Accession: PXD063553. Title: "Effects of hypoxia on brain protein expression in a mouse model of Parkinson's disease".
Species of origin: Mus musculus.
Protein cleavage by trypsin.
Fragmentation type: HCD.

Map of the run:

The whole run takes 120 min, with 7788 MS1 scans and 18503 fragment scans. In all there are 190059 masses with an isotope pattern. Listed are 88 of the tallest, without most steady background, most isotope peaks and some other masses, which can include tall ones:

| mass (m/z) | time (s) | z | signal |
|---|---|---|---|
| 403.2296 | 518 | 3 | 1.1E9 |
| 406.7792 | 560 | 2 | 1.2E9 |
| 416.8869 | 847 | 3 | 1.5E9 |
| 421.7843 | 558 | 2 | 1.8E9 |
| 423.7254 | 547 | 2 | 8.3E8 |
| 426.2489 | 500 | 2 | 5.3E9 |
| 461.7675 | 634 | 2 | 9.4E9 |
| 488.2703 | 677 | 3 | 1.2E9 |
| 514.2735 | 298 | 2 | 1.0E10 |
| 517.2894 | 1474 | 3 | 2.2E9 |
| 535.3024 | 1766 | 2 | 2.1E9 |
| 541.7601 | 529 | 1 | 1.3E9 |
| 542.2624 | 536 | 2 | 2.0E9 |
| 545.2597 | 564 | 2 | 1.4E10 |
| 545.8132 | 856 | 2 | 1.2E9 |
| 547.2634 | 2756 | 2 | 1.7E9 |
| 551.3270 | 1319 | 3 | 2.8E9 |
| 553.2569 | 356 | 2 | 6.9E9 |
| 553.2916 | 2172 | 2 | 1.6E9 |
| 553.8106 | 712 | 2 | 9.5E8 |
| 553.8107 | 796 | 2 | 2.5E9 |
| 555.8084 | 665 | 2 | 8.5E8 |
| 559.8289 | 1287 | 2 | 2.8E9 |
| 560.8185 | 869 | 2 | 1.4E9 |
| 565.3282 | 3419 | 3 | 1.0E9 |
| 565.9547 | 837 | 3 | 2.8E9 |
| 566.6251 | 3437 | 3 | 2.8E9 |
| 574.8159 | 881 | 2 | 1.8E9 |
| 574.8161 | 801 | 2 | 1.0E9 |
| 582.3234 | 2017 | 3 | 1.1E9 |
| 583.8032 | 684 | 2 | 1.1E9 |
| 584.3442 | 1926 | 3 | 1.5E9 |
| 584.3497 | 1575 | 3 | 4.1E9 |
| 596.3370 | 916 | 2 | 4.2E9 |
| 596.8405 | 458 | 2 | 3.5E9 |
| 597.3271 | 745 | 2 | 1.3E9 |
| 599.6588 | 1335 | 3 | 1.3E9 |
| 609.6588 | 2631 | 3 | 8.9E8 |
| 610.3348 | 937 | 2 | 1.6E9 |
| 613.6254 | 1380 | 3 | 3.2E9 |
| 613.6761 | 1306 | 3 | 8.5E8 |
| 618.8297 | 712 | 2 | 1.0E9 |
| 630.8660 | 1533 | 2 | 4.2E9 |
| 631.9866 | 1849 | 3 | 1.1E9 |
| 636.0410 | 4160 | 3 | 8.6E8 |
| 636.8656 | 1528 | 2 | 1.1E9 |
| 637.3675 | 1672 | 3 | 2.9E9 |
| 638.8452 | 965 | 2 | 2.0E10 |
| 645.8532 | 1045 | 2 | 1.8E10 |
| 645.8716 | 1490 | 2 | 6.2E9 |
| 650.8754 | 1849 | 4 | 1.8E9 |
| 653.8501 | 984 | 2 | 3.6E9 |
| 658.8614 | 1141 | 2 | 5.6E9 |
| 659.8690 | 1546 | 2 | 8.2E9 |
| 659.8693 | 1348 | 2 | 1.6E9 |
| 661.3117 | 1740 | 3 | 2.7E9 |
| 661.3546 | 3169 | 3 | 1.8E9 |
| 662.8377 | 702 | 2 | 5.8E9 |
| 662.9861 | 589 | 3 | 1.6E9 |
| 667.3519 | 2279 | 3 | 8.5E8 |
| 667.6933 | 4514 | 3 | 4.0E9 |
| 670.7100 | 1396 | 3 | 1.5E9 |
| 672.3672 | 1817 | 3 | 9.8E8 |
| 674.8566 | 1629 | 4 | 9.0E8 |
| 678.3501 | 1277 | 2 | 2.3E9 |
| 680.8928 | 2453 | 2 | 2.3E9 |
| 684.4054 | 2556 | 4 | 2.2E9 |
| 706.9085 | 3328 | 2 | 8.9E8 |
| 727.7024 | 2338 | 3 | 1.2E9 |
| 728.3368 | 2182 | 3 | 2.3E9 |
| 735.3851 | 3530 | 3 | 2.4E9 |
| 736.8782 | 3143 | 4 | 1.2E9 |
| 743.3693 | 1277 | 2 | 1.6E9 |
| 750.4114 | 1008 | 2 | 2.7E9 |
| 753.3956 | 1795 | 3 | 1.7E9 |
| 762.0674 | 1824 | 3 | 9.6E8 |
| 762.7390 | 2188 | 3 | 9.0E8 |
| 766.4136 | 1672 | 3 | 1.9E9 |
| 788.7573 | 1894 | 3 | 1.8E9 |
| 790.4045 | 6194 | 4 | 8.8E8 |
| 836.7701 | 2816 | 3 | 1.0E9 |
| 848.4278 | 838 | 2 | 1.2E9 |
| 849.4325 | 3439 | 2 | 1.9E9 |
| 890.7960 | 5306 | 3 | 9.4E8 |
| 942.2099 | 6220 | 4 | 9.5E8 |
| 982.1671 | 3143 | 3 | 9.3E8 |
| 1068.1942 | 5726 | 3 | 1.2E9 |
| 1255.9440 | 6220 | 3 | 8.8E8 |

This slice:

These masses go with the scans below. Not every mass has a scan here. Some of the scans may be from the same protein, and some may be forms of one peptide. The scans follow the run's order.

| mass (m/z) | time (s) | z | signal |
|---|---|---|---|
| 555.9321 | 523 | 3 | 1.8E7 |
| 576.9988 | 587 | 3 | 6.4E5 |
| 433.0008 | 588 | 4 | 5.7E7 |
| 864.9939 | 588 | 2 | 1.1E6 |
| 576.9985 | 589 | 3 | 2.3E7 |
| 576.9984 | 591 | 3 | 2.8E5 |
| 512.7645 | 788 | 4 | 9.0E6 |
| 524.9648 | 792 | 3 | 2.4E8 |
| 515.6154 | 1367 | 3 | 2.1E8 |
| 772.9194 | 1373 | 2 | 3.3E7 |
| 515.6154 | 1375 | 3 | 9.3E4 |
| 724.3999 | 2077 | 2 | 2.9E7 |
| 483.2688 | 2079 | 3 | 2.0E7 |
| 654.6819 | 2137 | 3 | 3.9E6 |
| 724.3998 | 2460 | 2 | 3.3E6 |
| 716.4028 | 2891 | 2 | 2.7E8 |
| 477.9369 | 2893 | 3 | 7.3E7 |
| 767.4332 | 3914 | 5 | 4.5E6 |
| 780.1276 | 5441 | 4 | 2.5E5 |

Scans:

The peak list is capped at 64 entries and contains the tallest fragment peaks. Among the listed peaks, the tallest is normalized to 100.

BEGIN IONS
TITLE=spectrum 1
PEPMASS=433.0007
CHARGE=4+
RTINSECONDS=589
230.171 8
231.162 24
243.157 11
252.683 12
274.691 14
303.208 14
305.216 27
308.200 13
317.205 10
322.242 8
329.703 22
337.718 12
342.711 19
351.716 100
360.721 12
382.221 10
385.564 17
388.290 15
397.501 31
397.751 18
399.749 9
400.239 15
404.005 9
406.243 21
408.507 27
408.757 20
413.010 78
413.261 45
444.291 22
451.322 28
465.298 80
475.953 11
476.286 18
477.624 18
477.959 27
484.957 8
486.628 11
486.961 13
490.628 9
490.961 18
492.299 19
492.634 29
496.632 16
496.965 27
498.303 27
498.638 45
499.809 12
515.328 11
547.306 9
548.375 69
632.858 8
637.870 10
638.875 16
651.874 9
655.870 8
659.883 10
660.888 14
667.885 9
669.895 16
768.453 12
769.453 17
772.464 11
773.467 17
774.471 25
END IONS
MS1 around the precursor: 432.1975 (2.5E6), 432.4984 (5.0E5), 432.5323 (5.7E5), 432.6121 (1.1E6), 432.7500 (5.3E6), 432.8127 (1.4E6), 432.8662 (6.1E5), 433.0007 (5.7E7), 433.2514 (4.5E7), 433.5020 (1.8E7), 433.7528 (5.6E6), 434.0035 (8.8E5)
Identified fragments:
m/z 451.322: y1 +K(tmtpro)
m/z 548.375: y2 +P
m/z 274.691: y2²⁺
m/z 465.298: y5²⁺ +PQR
m/z 231.162: b1²⁺ +(tmtpro)-R
m/z 317.205: b3²⁺ +AT
m/z 499.809: y6-H3PO4²⁺
m/z 515.328: b2-NH3
m/z 308.200: b3-H2O²⁺
m/z 351.716: b4-H3PO4²⁺
m/z 400.239: b5-H3PO4²⁺
m/z 408.507: precursor-H3PO4⁴⁺
m/z 382.221: int. PQR
m/z 305.216: cleaved tag
m/z 408.757: precursor-H3PO4⁴⁺ M+1
Best match: (tmtpro)-RATS(ph)PQRPK(tmtpro) (confident)

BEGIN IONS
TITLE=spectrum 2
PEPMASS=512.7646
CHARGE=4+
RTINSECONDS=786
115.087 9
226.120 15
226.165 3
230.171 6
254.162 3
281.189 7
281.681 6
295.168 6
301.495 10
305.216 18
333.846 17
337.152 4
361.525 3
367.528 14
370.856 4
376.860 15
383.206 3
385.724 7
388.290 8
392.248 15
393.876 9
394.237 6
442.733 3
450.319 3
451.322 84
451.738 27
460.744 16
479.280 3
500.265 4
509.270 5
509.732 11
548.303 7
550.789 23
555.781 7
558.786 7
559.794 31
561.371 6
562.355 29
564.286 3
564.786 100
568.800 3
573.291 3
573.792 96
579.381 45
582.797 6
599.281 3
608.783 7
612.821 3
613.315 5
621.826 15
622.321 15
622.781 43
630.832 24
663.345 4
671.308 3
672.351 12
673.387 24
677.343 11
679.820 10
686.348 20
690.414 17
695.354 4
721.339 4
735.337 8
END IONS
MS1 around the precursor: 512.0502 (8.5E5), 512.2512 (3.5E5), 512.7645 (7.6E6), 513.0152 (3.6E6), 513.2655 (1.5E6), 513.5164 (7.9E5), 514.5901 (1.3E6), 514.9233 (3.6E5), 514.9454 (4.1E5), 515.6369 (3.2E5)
Identified fragments:
m/z 451.322: y1 +K(tmtpro)
m/z 226.165: y1²⁺
m/z 579.381: y2 +Q
m/z 392.248: b1 +(tmtpro)-S
m/z 479.280: b2 +S
m/z 509.732: b6²⁺
m/z 622.781: b8²⁺ +PE
m/z 671.308: b9²⁺ +P
m/z 735.337: b10²⁺ +Q
m/z 561.371: y2-H2O
m/z 562.355: y2-NH3
m/z 281.681: y2-NH3²⁺
m/z 690.414: y3-NH3
m/z 394.237: y4-NH3²⁺
m/z 548.303: b3-H3PO4
m/z 460.744: b6-H3PO4²⁺
m/z 509.270: b7-H3PO4²⁺
m/z 573.792: b8-H3PO4²⁺
m/z 622.321: b9-H3PO4²⁺
m/z 686.348: b10-H3PO4²⁺
m/z 226.120: int. PQ
m/z 254.162: int. RP
m/z 383.206: int. ERP
m/z 305.216: cleaved tag
Best match: (tmtpro)-SSS(ph)SERPEPQQK(tmtpro) (leaning); or (tmtpro)-SSSS(ph)ERPEPQQK(tmtpro) (doubtful); or (tmtpro)-SS(ph)SSERPEPQQK(tmtpro) (doubtful)

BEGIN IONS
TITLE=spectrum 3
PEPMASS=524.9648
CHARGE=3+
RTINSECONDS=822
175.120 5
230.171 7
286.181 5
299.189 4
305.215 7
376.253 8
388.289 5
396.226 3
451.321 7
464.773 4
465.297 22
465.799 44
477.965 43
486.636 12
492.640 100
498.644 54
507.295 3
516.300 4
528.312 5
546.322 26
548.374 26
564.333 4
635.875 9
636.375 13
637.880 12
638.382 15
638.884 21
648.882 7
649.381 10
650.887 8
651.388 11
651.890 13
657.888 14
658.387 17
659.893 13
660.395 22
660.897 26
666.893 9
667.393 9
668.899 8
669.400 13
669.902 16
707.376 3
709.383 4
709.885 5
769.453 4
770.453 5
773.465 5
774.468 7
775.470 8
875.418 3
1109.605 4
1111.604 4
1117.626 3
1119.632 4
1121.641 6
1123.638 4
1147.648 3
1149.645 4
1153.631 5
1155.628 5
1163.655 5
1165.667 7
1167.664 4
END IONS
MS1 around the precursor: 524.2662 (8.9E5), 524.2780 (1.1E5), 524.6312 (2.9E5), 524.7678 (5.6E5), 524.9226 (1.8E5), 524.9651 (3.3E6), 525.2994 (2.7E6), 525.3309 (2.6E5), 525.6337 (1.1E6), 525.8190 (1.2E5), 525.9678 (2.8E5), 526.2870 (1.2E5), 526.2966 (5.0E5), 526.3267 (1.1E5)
Against scan 1, the neutral mass is about 156.10 Da lighter. Shared peaks include that scan's y1, y2 and y5²⁺.
Identified fragments:
m/z 451.321: y1 +K(tmtpro)
m/z 548.374: y2 +P
m/z 465.297: y5²⁺ +PQR
m/z 376.253: b1 +(tmtpro)-A
m/z 546.322: b3-H3PO4
m/z 305.215: cleaved tag
Best match: (tmtpro)-ATS(ph)PQRPK(tmtpro) (leaning); or (tmtpro)-AT(ph)SPQRPK(tmtpro) (doubtful)

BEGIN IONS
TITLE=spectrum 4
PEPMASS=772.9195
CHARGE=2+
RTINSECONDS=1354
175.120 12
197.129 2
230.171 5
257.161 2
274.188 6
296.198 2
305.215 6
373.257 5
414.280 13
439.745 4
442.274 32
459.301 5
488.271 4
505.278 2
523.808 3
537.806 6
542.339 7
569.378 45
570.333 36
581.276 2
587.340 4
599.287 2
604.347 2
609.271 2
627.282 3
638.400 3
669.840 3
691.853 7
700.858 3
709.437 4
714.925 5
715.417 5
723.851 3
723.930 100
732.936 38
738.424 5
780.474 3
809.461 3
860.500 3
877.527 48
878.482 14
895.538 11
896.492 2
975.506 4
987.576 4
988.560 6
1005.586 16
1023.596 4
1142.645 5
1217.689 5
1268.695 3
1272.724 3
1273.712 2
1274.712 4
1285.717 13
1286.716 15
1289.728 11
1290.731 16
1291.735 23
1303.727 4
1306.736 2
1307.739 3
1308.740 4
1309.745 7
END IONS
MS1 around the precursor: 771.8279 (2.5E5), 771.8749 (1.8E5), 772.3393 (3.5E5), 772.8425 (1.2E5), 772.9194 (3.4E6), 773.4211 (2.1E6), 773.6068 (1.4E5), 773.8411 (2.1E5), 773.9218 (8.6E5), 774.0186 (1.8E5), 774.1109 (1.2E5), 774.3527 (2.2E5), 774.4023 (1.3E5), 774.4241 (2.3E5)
Identified fragments:
m/z 175.120: y1 +R
m/z 274.188: y2 +V
m/z 373.257: y3 +V
m/z 569.378: y5 +PV
m/z 975.506: y9
m/z 442.274: b1 +(tmtpro)-H
m/z 570.333: b2 +Q
m/z 738.424: b4 +PA
m/z 809.461: b5 +A
m/z 257.161: y2-NH3
m/z 638.400: y6-H3PO4
m/z 709.437: y7-H3PO4
m/z 780.474: y8-H3PO4
m/z 877.527: y9-H3PO4
m/z 1005.586: y10-H3PO4
m/z 878.482: b6-H3PO4
m/z 439.745: b6-H3PO4²⁺
m/z 488.271: b7-H3PO4²⁺
m/z 537.806: b8-H3PO4²⁺
m/z 587.340: b9-H3PO4²⁺
m/z 414.280: a1
m/z 542.339: a2
m/z 723.930: precursor-H3PO4²⁺
m/z 197.129: int. PV
m/z 296.198: int. PVV
m/z 305.215: cleaved tag
Best match: (tmtpro)-HQPAAS(ph)PVVVR (confident)

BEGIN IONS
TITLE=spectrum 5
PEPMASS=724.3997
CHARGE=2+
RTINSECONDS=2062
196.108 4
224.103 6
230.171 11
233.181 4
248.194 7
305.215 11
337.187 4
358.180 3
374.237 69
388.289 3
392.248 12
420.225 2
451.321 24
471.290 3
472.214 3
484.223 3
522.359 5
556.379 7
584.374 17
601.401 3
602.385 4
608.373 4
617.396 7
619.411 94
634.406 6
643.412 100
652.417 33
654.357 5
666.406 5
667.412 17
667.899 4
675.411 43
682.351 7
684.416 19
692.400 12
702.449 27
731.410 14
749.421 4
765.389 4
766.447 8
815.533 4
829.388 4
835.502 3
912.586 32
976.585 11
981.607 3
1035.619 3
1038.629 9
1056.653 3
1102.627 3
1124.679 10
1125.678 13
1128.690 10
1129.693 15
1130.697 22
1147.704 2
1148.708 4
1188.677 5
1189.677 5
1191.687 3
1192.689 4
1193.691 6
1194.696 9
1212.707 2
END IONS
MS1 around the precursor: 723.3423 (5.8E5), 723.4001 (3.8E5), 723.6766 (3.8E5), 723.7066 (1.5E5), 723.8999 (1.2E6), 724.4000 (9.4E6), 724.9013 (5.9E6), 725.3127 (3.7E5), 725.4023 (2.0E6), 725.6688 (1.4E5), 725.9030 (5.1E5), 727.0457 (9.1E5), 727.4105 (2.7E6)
Identified fragments:
m/z 451.321: y1 +K(tmtpro)
m/z 522.359: y2 +A
m/z 619.411: y3 +P
m/z 766.447: y4 +M(ox)
m/z 976.585: y6 +PL
m/z 472.214: b1 +(tmtpro)-S(ph)
m/z 682.351: b3 +PL
m/z 829.388: b4 +M(ox)
m/z 601.401: y3-H2O
m/z 602.385: y3-NH3
m/z 702.449: y4-CH4SO
m/z 749.421: y4-NH3
m/z 815.533: y5-CH4SO
m/z 912.586: y6-CH4SO
m/z 471.290: b2-H3PO4
m/z 584.374: b3-H3PO4
m/z 731.410: b4-H3PO4
m/z 765.389: b4-CH4SO
m/z 654.357: a3
m/z 675.411: precursor-H3PO4²⁺
m/z 692.400: precursor-CH4SO²⁺
m/z 358.180: int. PLM(ox)
m/z 305.215: cleaved tag
Best match: (tmtpro)-S(ph)PLM(ox)PAK(tmtpro) (confident)

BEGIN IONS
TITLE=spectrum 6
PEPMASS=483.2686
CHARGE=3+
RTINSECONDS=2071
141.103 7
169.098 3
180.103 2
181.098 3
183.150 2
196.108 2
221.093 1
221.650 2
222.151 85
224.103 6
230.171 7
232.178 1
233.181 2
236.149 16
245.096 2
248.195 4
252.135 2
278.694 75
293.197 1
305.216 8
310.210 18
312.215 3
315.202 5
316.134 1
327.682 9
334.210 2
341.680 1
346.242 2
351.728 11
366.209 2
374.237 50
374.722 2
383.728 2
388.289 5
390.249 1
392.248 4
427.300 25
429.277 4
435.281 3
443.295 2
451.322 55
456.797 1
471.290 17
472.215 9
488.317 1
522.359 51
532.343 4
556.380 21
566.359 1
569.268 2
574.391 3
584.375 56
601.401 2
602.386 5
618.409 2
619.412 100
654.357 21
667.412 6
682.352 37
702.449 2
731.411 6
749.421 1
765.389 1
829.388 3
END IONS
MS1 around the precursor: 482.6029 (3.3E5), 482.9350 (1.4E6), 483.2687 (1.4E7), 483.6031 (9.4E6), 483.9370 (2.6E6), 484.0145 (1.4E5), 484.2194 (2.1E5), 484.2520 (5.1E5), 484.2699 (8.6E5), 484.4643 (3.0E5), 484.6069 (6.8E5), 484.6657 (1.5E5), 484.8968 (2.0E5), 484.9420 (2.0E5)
Same neutral mass as scan 5, in a different charge state and at about the same time. Recurring here: that scan's b1, b3, b4, y1, y2 and y3.
Identified fragments:
m/z 451.322: y1 +K(tmtpro)
m/z 522.359: y2 +A
m/z 619.412: y3 +P
m/z 310.210: y3²⁺
m/z 383.728: y4²⁺ +M(ox)
m/z 472.215: b1 +(tmtpro)-S(ph)
m/z 569.268: b2 +P
m/z 682.352: b3 +L
m/z 829.388: b4 +M(ox)
m/z 601.401: y3-H2O
m/z 602.386: y3-NH3
m/z 702.449: y4-CH4SO
m/z 749.421: y4-NH3
m/z 351.728: y4-CH4SO²⁺
m/z 471.290: b2-H3PO4
m/z 584.375: b3-H3PO4
m/z 731.411: b4-H3PO4
m/z 765.389: b4-CH4SO
m/z 654.357: a3
m/z 141.103: int. PA-CO
m/z 169.098: int. PA
m/z 245.096: int. M(ox)P
m/z 316.134: int. M(ox)PA
m/z 305.216: cleaved tag
Best match: (tmtpro)-S(ph)PLM(ox)PAK(tmtpro) (confident)

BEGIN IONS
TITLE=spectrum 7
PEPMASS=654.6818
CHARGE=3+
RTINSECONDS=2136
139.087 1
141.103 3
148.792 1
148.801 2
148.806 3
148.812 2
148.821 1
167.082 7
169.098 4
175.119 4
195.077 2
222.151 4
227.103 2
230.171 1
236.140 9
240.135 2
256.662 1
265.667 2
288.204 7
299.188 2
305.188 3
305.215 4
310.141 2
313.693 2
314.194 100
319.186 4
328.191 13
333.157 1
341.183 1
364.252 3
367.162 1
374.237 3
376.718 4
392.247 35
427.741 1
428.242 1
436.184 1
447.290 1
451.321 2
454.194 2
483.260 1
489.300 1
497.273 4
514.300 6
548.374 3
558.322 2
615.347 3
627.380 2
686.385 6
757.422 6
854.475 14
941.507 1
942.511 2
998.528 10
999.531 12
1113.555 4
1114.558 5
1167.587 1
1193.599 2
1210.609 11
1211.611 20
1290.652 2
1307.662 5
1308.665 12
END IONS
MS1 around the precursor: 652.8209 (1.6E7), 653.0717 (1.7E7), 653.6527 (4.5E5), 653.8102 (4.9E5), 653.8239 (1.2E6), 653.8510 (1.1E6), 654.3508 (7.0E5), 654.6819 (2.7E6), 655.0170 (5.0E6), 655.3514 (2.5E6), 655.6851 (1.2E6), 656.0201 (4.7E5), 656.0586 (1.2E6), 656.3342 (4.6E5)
Identified fragments: none
Best match: unknown

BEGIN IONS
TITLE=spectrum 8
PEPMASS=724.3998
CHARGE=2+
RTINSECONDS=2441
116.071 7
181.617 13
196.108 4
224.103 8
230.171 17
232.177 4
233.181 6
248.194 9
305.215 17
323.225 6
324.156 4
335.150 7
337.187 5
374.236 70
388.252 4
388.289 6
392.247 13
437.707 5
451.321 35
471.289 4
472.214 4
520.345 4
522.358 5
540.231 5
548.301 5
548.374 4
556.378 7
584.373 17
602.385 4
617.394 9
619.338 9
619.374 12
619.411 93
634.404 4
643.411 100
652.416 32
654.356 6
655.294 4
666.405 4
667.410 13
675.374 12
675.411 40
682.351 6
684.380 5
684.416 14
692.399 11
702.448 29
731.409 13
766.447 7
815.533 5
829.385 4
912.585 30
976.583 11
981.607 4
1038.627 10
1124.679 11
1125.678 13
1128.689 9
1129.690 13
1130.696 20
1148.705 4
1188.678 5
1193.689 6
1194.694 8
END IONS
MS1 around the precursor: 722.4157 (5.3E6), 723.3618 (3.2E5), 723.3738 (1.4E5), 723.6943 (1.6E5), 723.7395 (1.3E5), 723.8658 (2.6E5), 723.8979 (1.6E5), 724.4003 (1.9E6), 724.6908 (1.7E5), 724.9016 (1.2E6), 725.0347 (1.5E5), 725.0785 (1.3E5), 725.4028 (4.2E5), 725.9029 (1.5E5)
Same precursor as scan 5, but 6 min later. Shared peaks include that scan's b1, b3, b4, y1, y2, y3, y4 and y6.
Identified fragments:
m/z 451.321: y1 +K(tmtpro)
m/z 522.358: y2 +A
m/z 619.411: y3 +P
m/z 766.447: y4 +M(ox)
m/z 976.583: y6 +PL
m/z 472.214: b1 +(tmtpro)-S(ph)
m/z 682.351: b3 +PL
m/z 829.385: b4 +M(ox)
m/z 602.385: y3-NH3
m/z 702.448: y4-CH4SO
m/z 815.533: y5-CH4SO
m/z 912.585: y6-CH4SO
m/z 471.289: b2-H3PO4
m/z 584.373: b3-H3PO4
m/z 731.409: b4-H3PO4
m/z 654.356: a3
m/z 675.411: precursor-H3PO4²⁺
m/z 692.399: precursor-CH4SO²⁺
m/z 305.215: cleaved tag
Best match: (tmtpro)-S(ph)PLM(ox)PAK(tmtpro) (confident)

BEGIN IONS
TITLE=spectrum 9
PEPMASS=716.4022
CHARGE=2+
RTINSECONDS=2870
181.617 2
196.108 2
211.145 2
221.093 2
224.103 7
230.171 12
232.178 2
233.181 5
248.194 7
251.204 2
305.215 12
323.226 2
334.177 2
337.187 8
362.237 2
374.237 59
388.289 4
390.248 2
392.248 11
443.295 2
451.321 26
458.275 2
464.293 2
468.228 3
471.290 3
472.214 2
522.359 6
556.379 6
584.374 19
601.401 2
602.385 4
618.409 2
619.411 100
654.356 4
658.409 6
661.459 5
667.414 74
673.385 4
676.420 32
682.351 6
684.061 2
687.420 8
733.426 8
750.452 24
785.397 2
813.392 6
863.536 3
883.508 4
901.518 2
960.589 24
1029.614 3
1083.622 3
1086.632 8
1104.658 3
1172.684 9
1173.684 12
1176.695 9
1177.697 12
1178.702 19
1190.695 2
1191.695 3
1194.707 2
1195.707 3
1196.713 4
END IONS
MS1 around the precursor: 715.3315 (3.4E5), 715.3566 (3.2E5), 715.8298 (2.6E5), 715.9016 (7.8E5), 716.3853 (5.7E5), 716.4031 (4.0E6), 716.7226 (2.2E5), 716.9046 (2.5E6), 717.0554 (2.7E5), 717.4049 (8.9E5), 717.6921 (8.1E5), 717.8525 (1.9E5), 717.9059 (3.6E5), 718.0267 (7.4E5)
Against scan 6, this peptide measures about 15.99 Da lighter. Recurring here: scan 6's b1, b3, y1, y2 and y3. Shifted by that mass: that scan's b4 to 813.392.
Identified fragments:
m/z 451.321: y1 +K(tmtpro)
m/z 522.359: y2 +A
m/z 619.411: y3 +P
m/z 750.452: y4 +M
m/z 863.536: y5 +L
m/z 960.589: y6 +P
m/z 472.214: b1 +(tmtpro)-S(ph)
m/z 682.351: b3 +PL
m/z 813.392: b4 +M
m/z 601.401: y3-H2O
m/z 602.385: y3-NH3
m/z 733.426: y4-NH3
m/z 471.290: b2-H3PO4
m/z 584.374: b3-H3PO4
m/z 883.508: b6-H3PO4
m/z 654.356: a3
m/z 785.397: a4
m/z 667.414: precursor-H3PO4²⁺
m/z 211.145: int. PL
m/z 305.215: cleaved tag
Best match: (tmtpro)-S(ph)PLMPAK(tmtpro) (confident)

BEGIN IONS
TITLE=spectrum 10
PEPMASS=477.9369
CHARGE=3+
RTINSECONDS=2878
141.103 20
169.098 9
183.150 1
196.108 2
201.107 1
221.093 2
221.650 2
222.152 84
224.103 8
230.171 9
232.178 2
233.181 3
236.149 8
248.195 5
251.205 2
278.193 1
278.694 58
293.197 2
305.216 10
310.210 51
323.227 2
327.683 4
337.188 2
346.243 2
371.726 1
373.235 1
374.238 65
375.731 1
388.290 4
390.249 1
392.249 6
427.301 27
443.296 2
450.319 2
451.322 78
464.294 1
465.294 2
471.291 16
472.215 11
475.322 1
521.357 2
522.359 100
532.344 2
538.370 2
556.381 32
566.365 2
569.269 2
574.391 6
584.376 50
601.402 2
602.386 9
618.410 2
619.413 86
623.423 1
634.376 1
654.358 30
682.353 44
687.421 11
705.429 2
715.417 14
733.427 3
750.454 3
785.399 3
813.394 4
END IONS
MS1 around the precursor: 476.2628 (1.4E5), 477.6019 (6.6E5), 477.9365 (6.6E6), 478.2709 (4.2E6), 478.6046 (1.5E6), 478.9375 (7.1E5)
The same neutral mass as scan 9, in a different charge state and at about the same time. Recurring here: scan 9's b1, b3, b4, y1, y2, y3 and y4.
Identified fragments:
m/z 451.322: y1 +K(tmtpro)
m/z 522.359: y2 +A
m/z 619.413: y3 +P
m/z 310.210: y3²⁺
m/z 750.454: y4 +M
m/z 375.731: y4²⁺
m/z 472.215: b1 +(tmtpro)-S(ph)
m/z 569.269: b2 +P
m/z 682.353: b3 +L
m/z 813.394: b4 +M
m/z 601.402: y3-H2O
m/z 602.386: y3-NH3
m/z 733.427: y4-NH3
m/z 471.291: b2-H3PO4
m/z 584.376: b3-H3PO4
m/z 715.417: b4-H3PO4
m/z 654.358: a3
m/z 785.399: a4
m/z 141.103: int. PA-CO
m/z 169.098: int. PA
m/z 305.216: cleaved tag
Best match: (tmtpro)-S(ph)PLMPAK(tmtpro) (confident)

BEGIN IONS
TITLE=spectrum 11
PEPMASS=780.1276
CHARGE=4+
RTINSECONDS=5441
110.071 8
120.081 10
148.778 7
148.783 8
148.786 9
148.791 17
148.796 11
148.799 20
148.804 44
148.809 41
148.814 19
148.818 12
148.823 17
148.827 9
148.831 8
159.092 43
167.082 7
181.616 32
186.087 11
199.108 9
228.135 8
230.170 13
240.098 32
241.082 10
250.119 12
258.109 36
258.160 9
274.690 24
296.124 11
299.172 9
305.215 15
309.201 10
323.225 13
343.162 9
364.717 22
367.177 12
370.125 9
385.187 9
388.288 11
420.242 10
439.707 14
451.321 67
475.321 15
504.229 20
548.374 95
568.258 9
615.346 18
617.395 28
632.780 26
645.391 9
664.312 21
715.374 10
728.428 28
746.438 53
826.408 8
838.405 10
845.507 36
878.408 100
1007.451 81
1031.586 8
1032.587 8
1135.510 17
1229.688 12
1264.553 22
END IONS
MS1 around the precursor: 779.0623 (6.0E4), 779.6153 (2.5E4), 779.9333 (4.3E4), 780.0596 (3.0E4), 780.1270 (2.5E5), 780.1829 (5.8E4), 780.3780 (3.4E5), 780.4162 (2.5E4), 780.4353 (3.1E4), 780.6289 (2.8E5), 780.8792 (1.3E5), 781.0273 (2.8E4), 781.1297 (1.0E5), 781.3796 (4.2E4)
Identified fragments:
m/z 451.321: y1 +K(tmtpro)
m/z 548.374: y2 +P
m/z 274.690: y2²⁺
m/z 715.374: y3 +S(ph)
m/z 420.242: b1 +(tmtpro)-D
m/z 664.312: b3 +ED
m/z 878.408: b5 +DV
m/z 1007.451: b6 +E
m/z 1135.510: b7 +Q
m/z 1264.553: b8 +E
m/z 617.395: y3-H3PO4
m/z 309.201: y3-H3PO4²⁺
m/z 746.438: y4-H3PO4
m/z 826.408: y4-H2O
m/z 845.507: y5-H3PO4
m/z 1031.586: y6-H3PO4
m/z 1229.688: y8-H3PO4
m/z 615.346: y8-H3PO4²⁺
m/z 186.087: int. AN
m/z 199.108: int. PT
m/z 228.135: int. NL
m/z 240.098: int. EQ-H2O
m/z 258.109: int. EQ
m/z 299.172: int. LAN
m/z 343.162: int. NLD
m/z 367.177: int. PTW-H2O
m/z 385.187: int. PTW
m/z 159.092: imm(W)
m/z 305.215: cleaved tag
m/z 1032.587: y6-H3PO4 M+1
Best match: (tmtpro)-DEDDVEQELANLDPTWVES(ph)PK(tmtpro) (confident)

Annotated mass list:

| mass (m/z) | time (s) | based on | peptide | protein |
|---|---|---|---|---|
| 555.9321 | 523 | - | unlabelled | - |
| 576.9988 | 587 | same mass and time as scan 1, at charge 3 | (tmtpro)-RATS(ph)PQRPK(tmtpro) | Mobp |
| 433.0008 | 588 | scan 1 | (tmtpro)-RATS(ph)PQRPK(tmtpro) | Mobp |
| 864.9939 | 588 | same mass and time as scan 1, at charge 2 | (tmtpro)-RATS(ph)PQRPK(tmtpro) | Mobp |
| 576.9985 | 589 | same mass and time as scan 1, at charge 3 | (tmtpro)-RATS(ph)PQRPK(tmtpro) | Mobp |
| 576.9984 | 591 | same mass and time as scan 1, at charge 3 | (tmtpro)-RATS(ph)PQRPK(tmtpro) | Mobp |
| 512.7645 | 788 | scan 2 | (tmtpro)-SSS(ph)SERPEPQQK(tmtpro) (site uncertain) | Srpk2 |
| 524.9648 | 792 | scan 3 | (tmtpro)-ATS(ph)PQRPK(tmtpro) (site uncertain) | Mobp |
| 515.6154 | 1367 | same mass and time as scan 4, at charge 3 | (tmtpro)-HQPAAS(ph)PVVVR | Mobp |
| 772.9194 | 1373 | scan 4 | (tmtpro)-HQPAAS(ph)PVVVR | Mobp |
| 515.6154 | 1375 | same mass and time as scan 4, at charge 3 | (tmtpro)-HQPAAS(ph)PVVVR | Mobp |
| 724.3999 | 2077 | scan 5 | (tmtpro)-S(ph)PLM(ox)PAK(tmtpro) | Mobp |
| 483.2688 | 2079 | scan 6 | (tmtpro)-S(ph)PLM(ox)PAK(tmtpro) | Mobp |
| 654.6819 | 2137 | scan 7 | unlabelled | - |
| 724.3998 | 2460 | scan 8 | (tmtpro)-S(ph)PLM(ox)PAK(tmtpro) | Mobp |
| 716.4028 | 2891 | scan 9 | (tmtpro)-S(ph)PLMPAK(tmtpro) | Mobp |
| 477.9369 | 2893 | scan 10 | (tmtpro)-S(ph)PLMPAK(tmtpro) | Mobp |
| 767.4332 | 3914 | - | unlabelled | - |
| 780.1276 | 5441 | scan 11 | (tmtpro)-DEDDVEQELANLDPTWVES(ph)PK(tmtpro) | Srpk2 |

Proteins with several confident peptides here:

- Scans 1, 3, 4, 5, 6, 8, 9 and 10: 4 peptides of Myelin-associated oligodendrocyte basic protein (Mobp, Q9D2P8). These scans cover residues 71-90 and 98-104 of its 170 residues.
- Scans 2 and 11: 2 peptides of SRSF protein kinase 2 (Srpk2, O54781). These scans cover residues 8-19 and 360-380 of its 681 residues.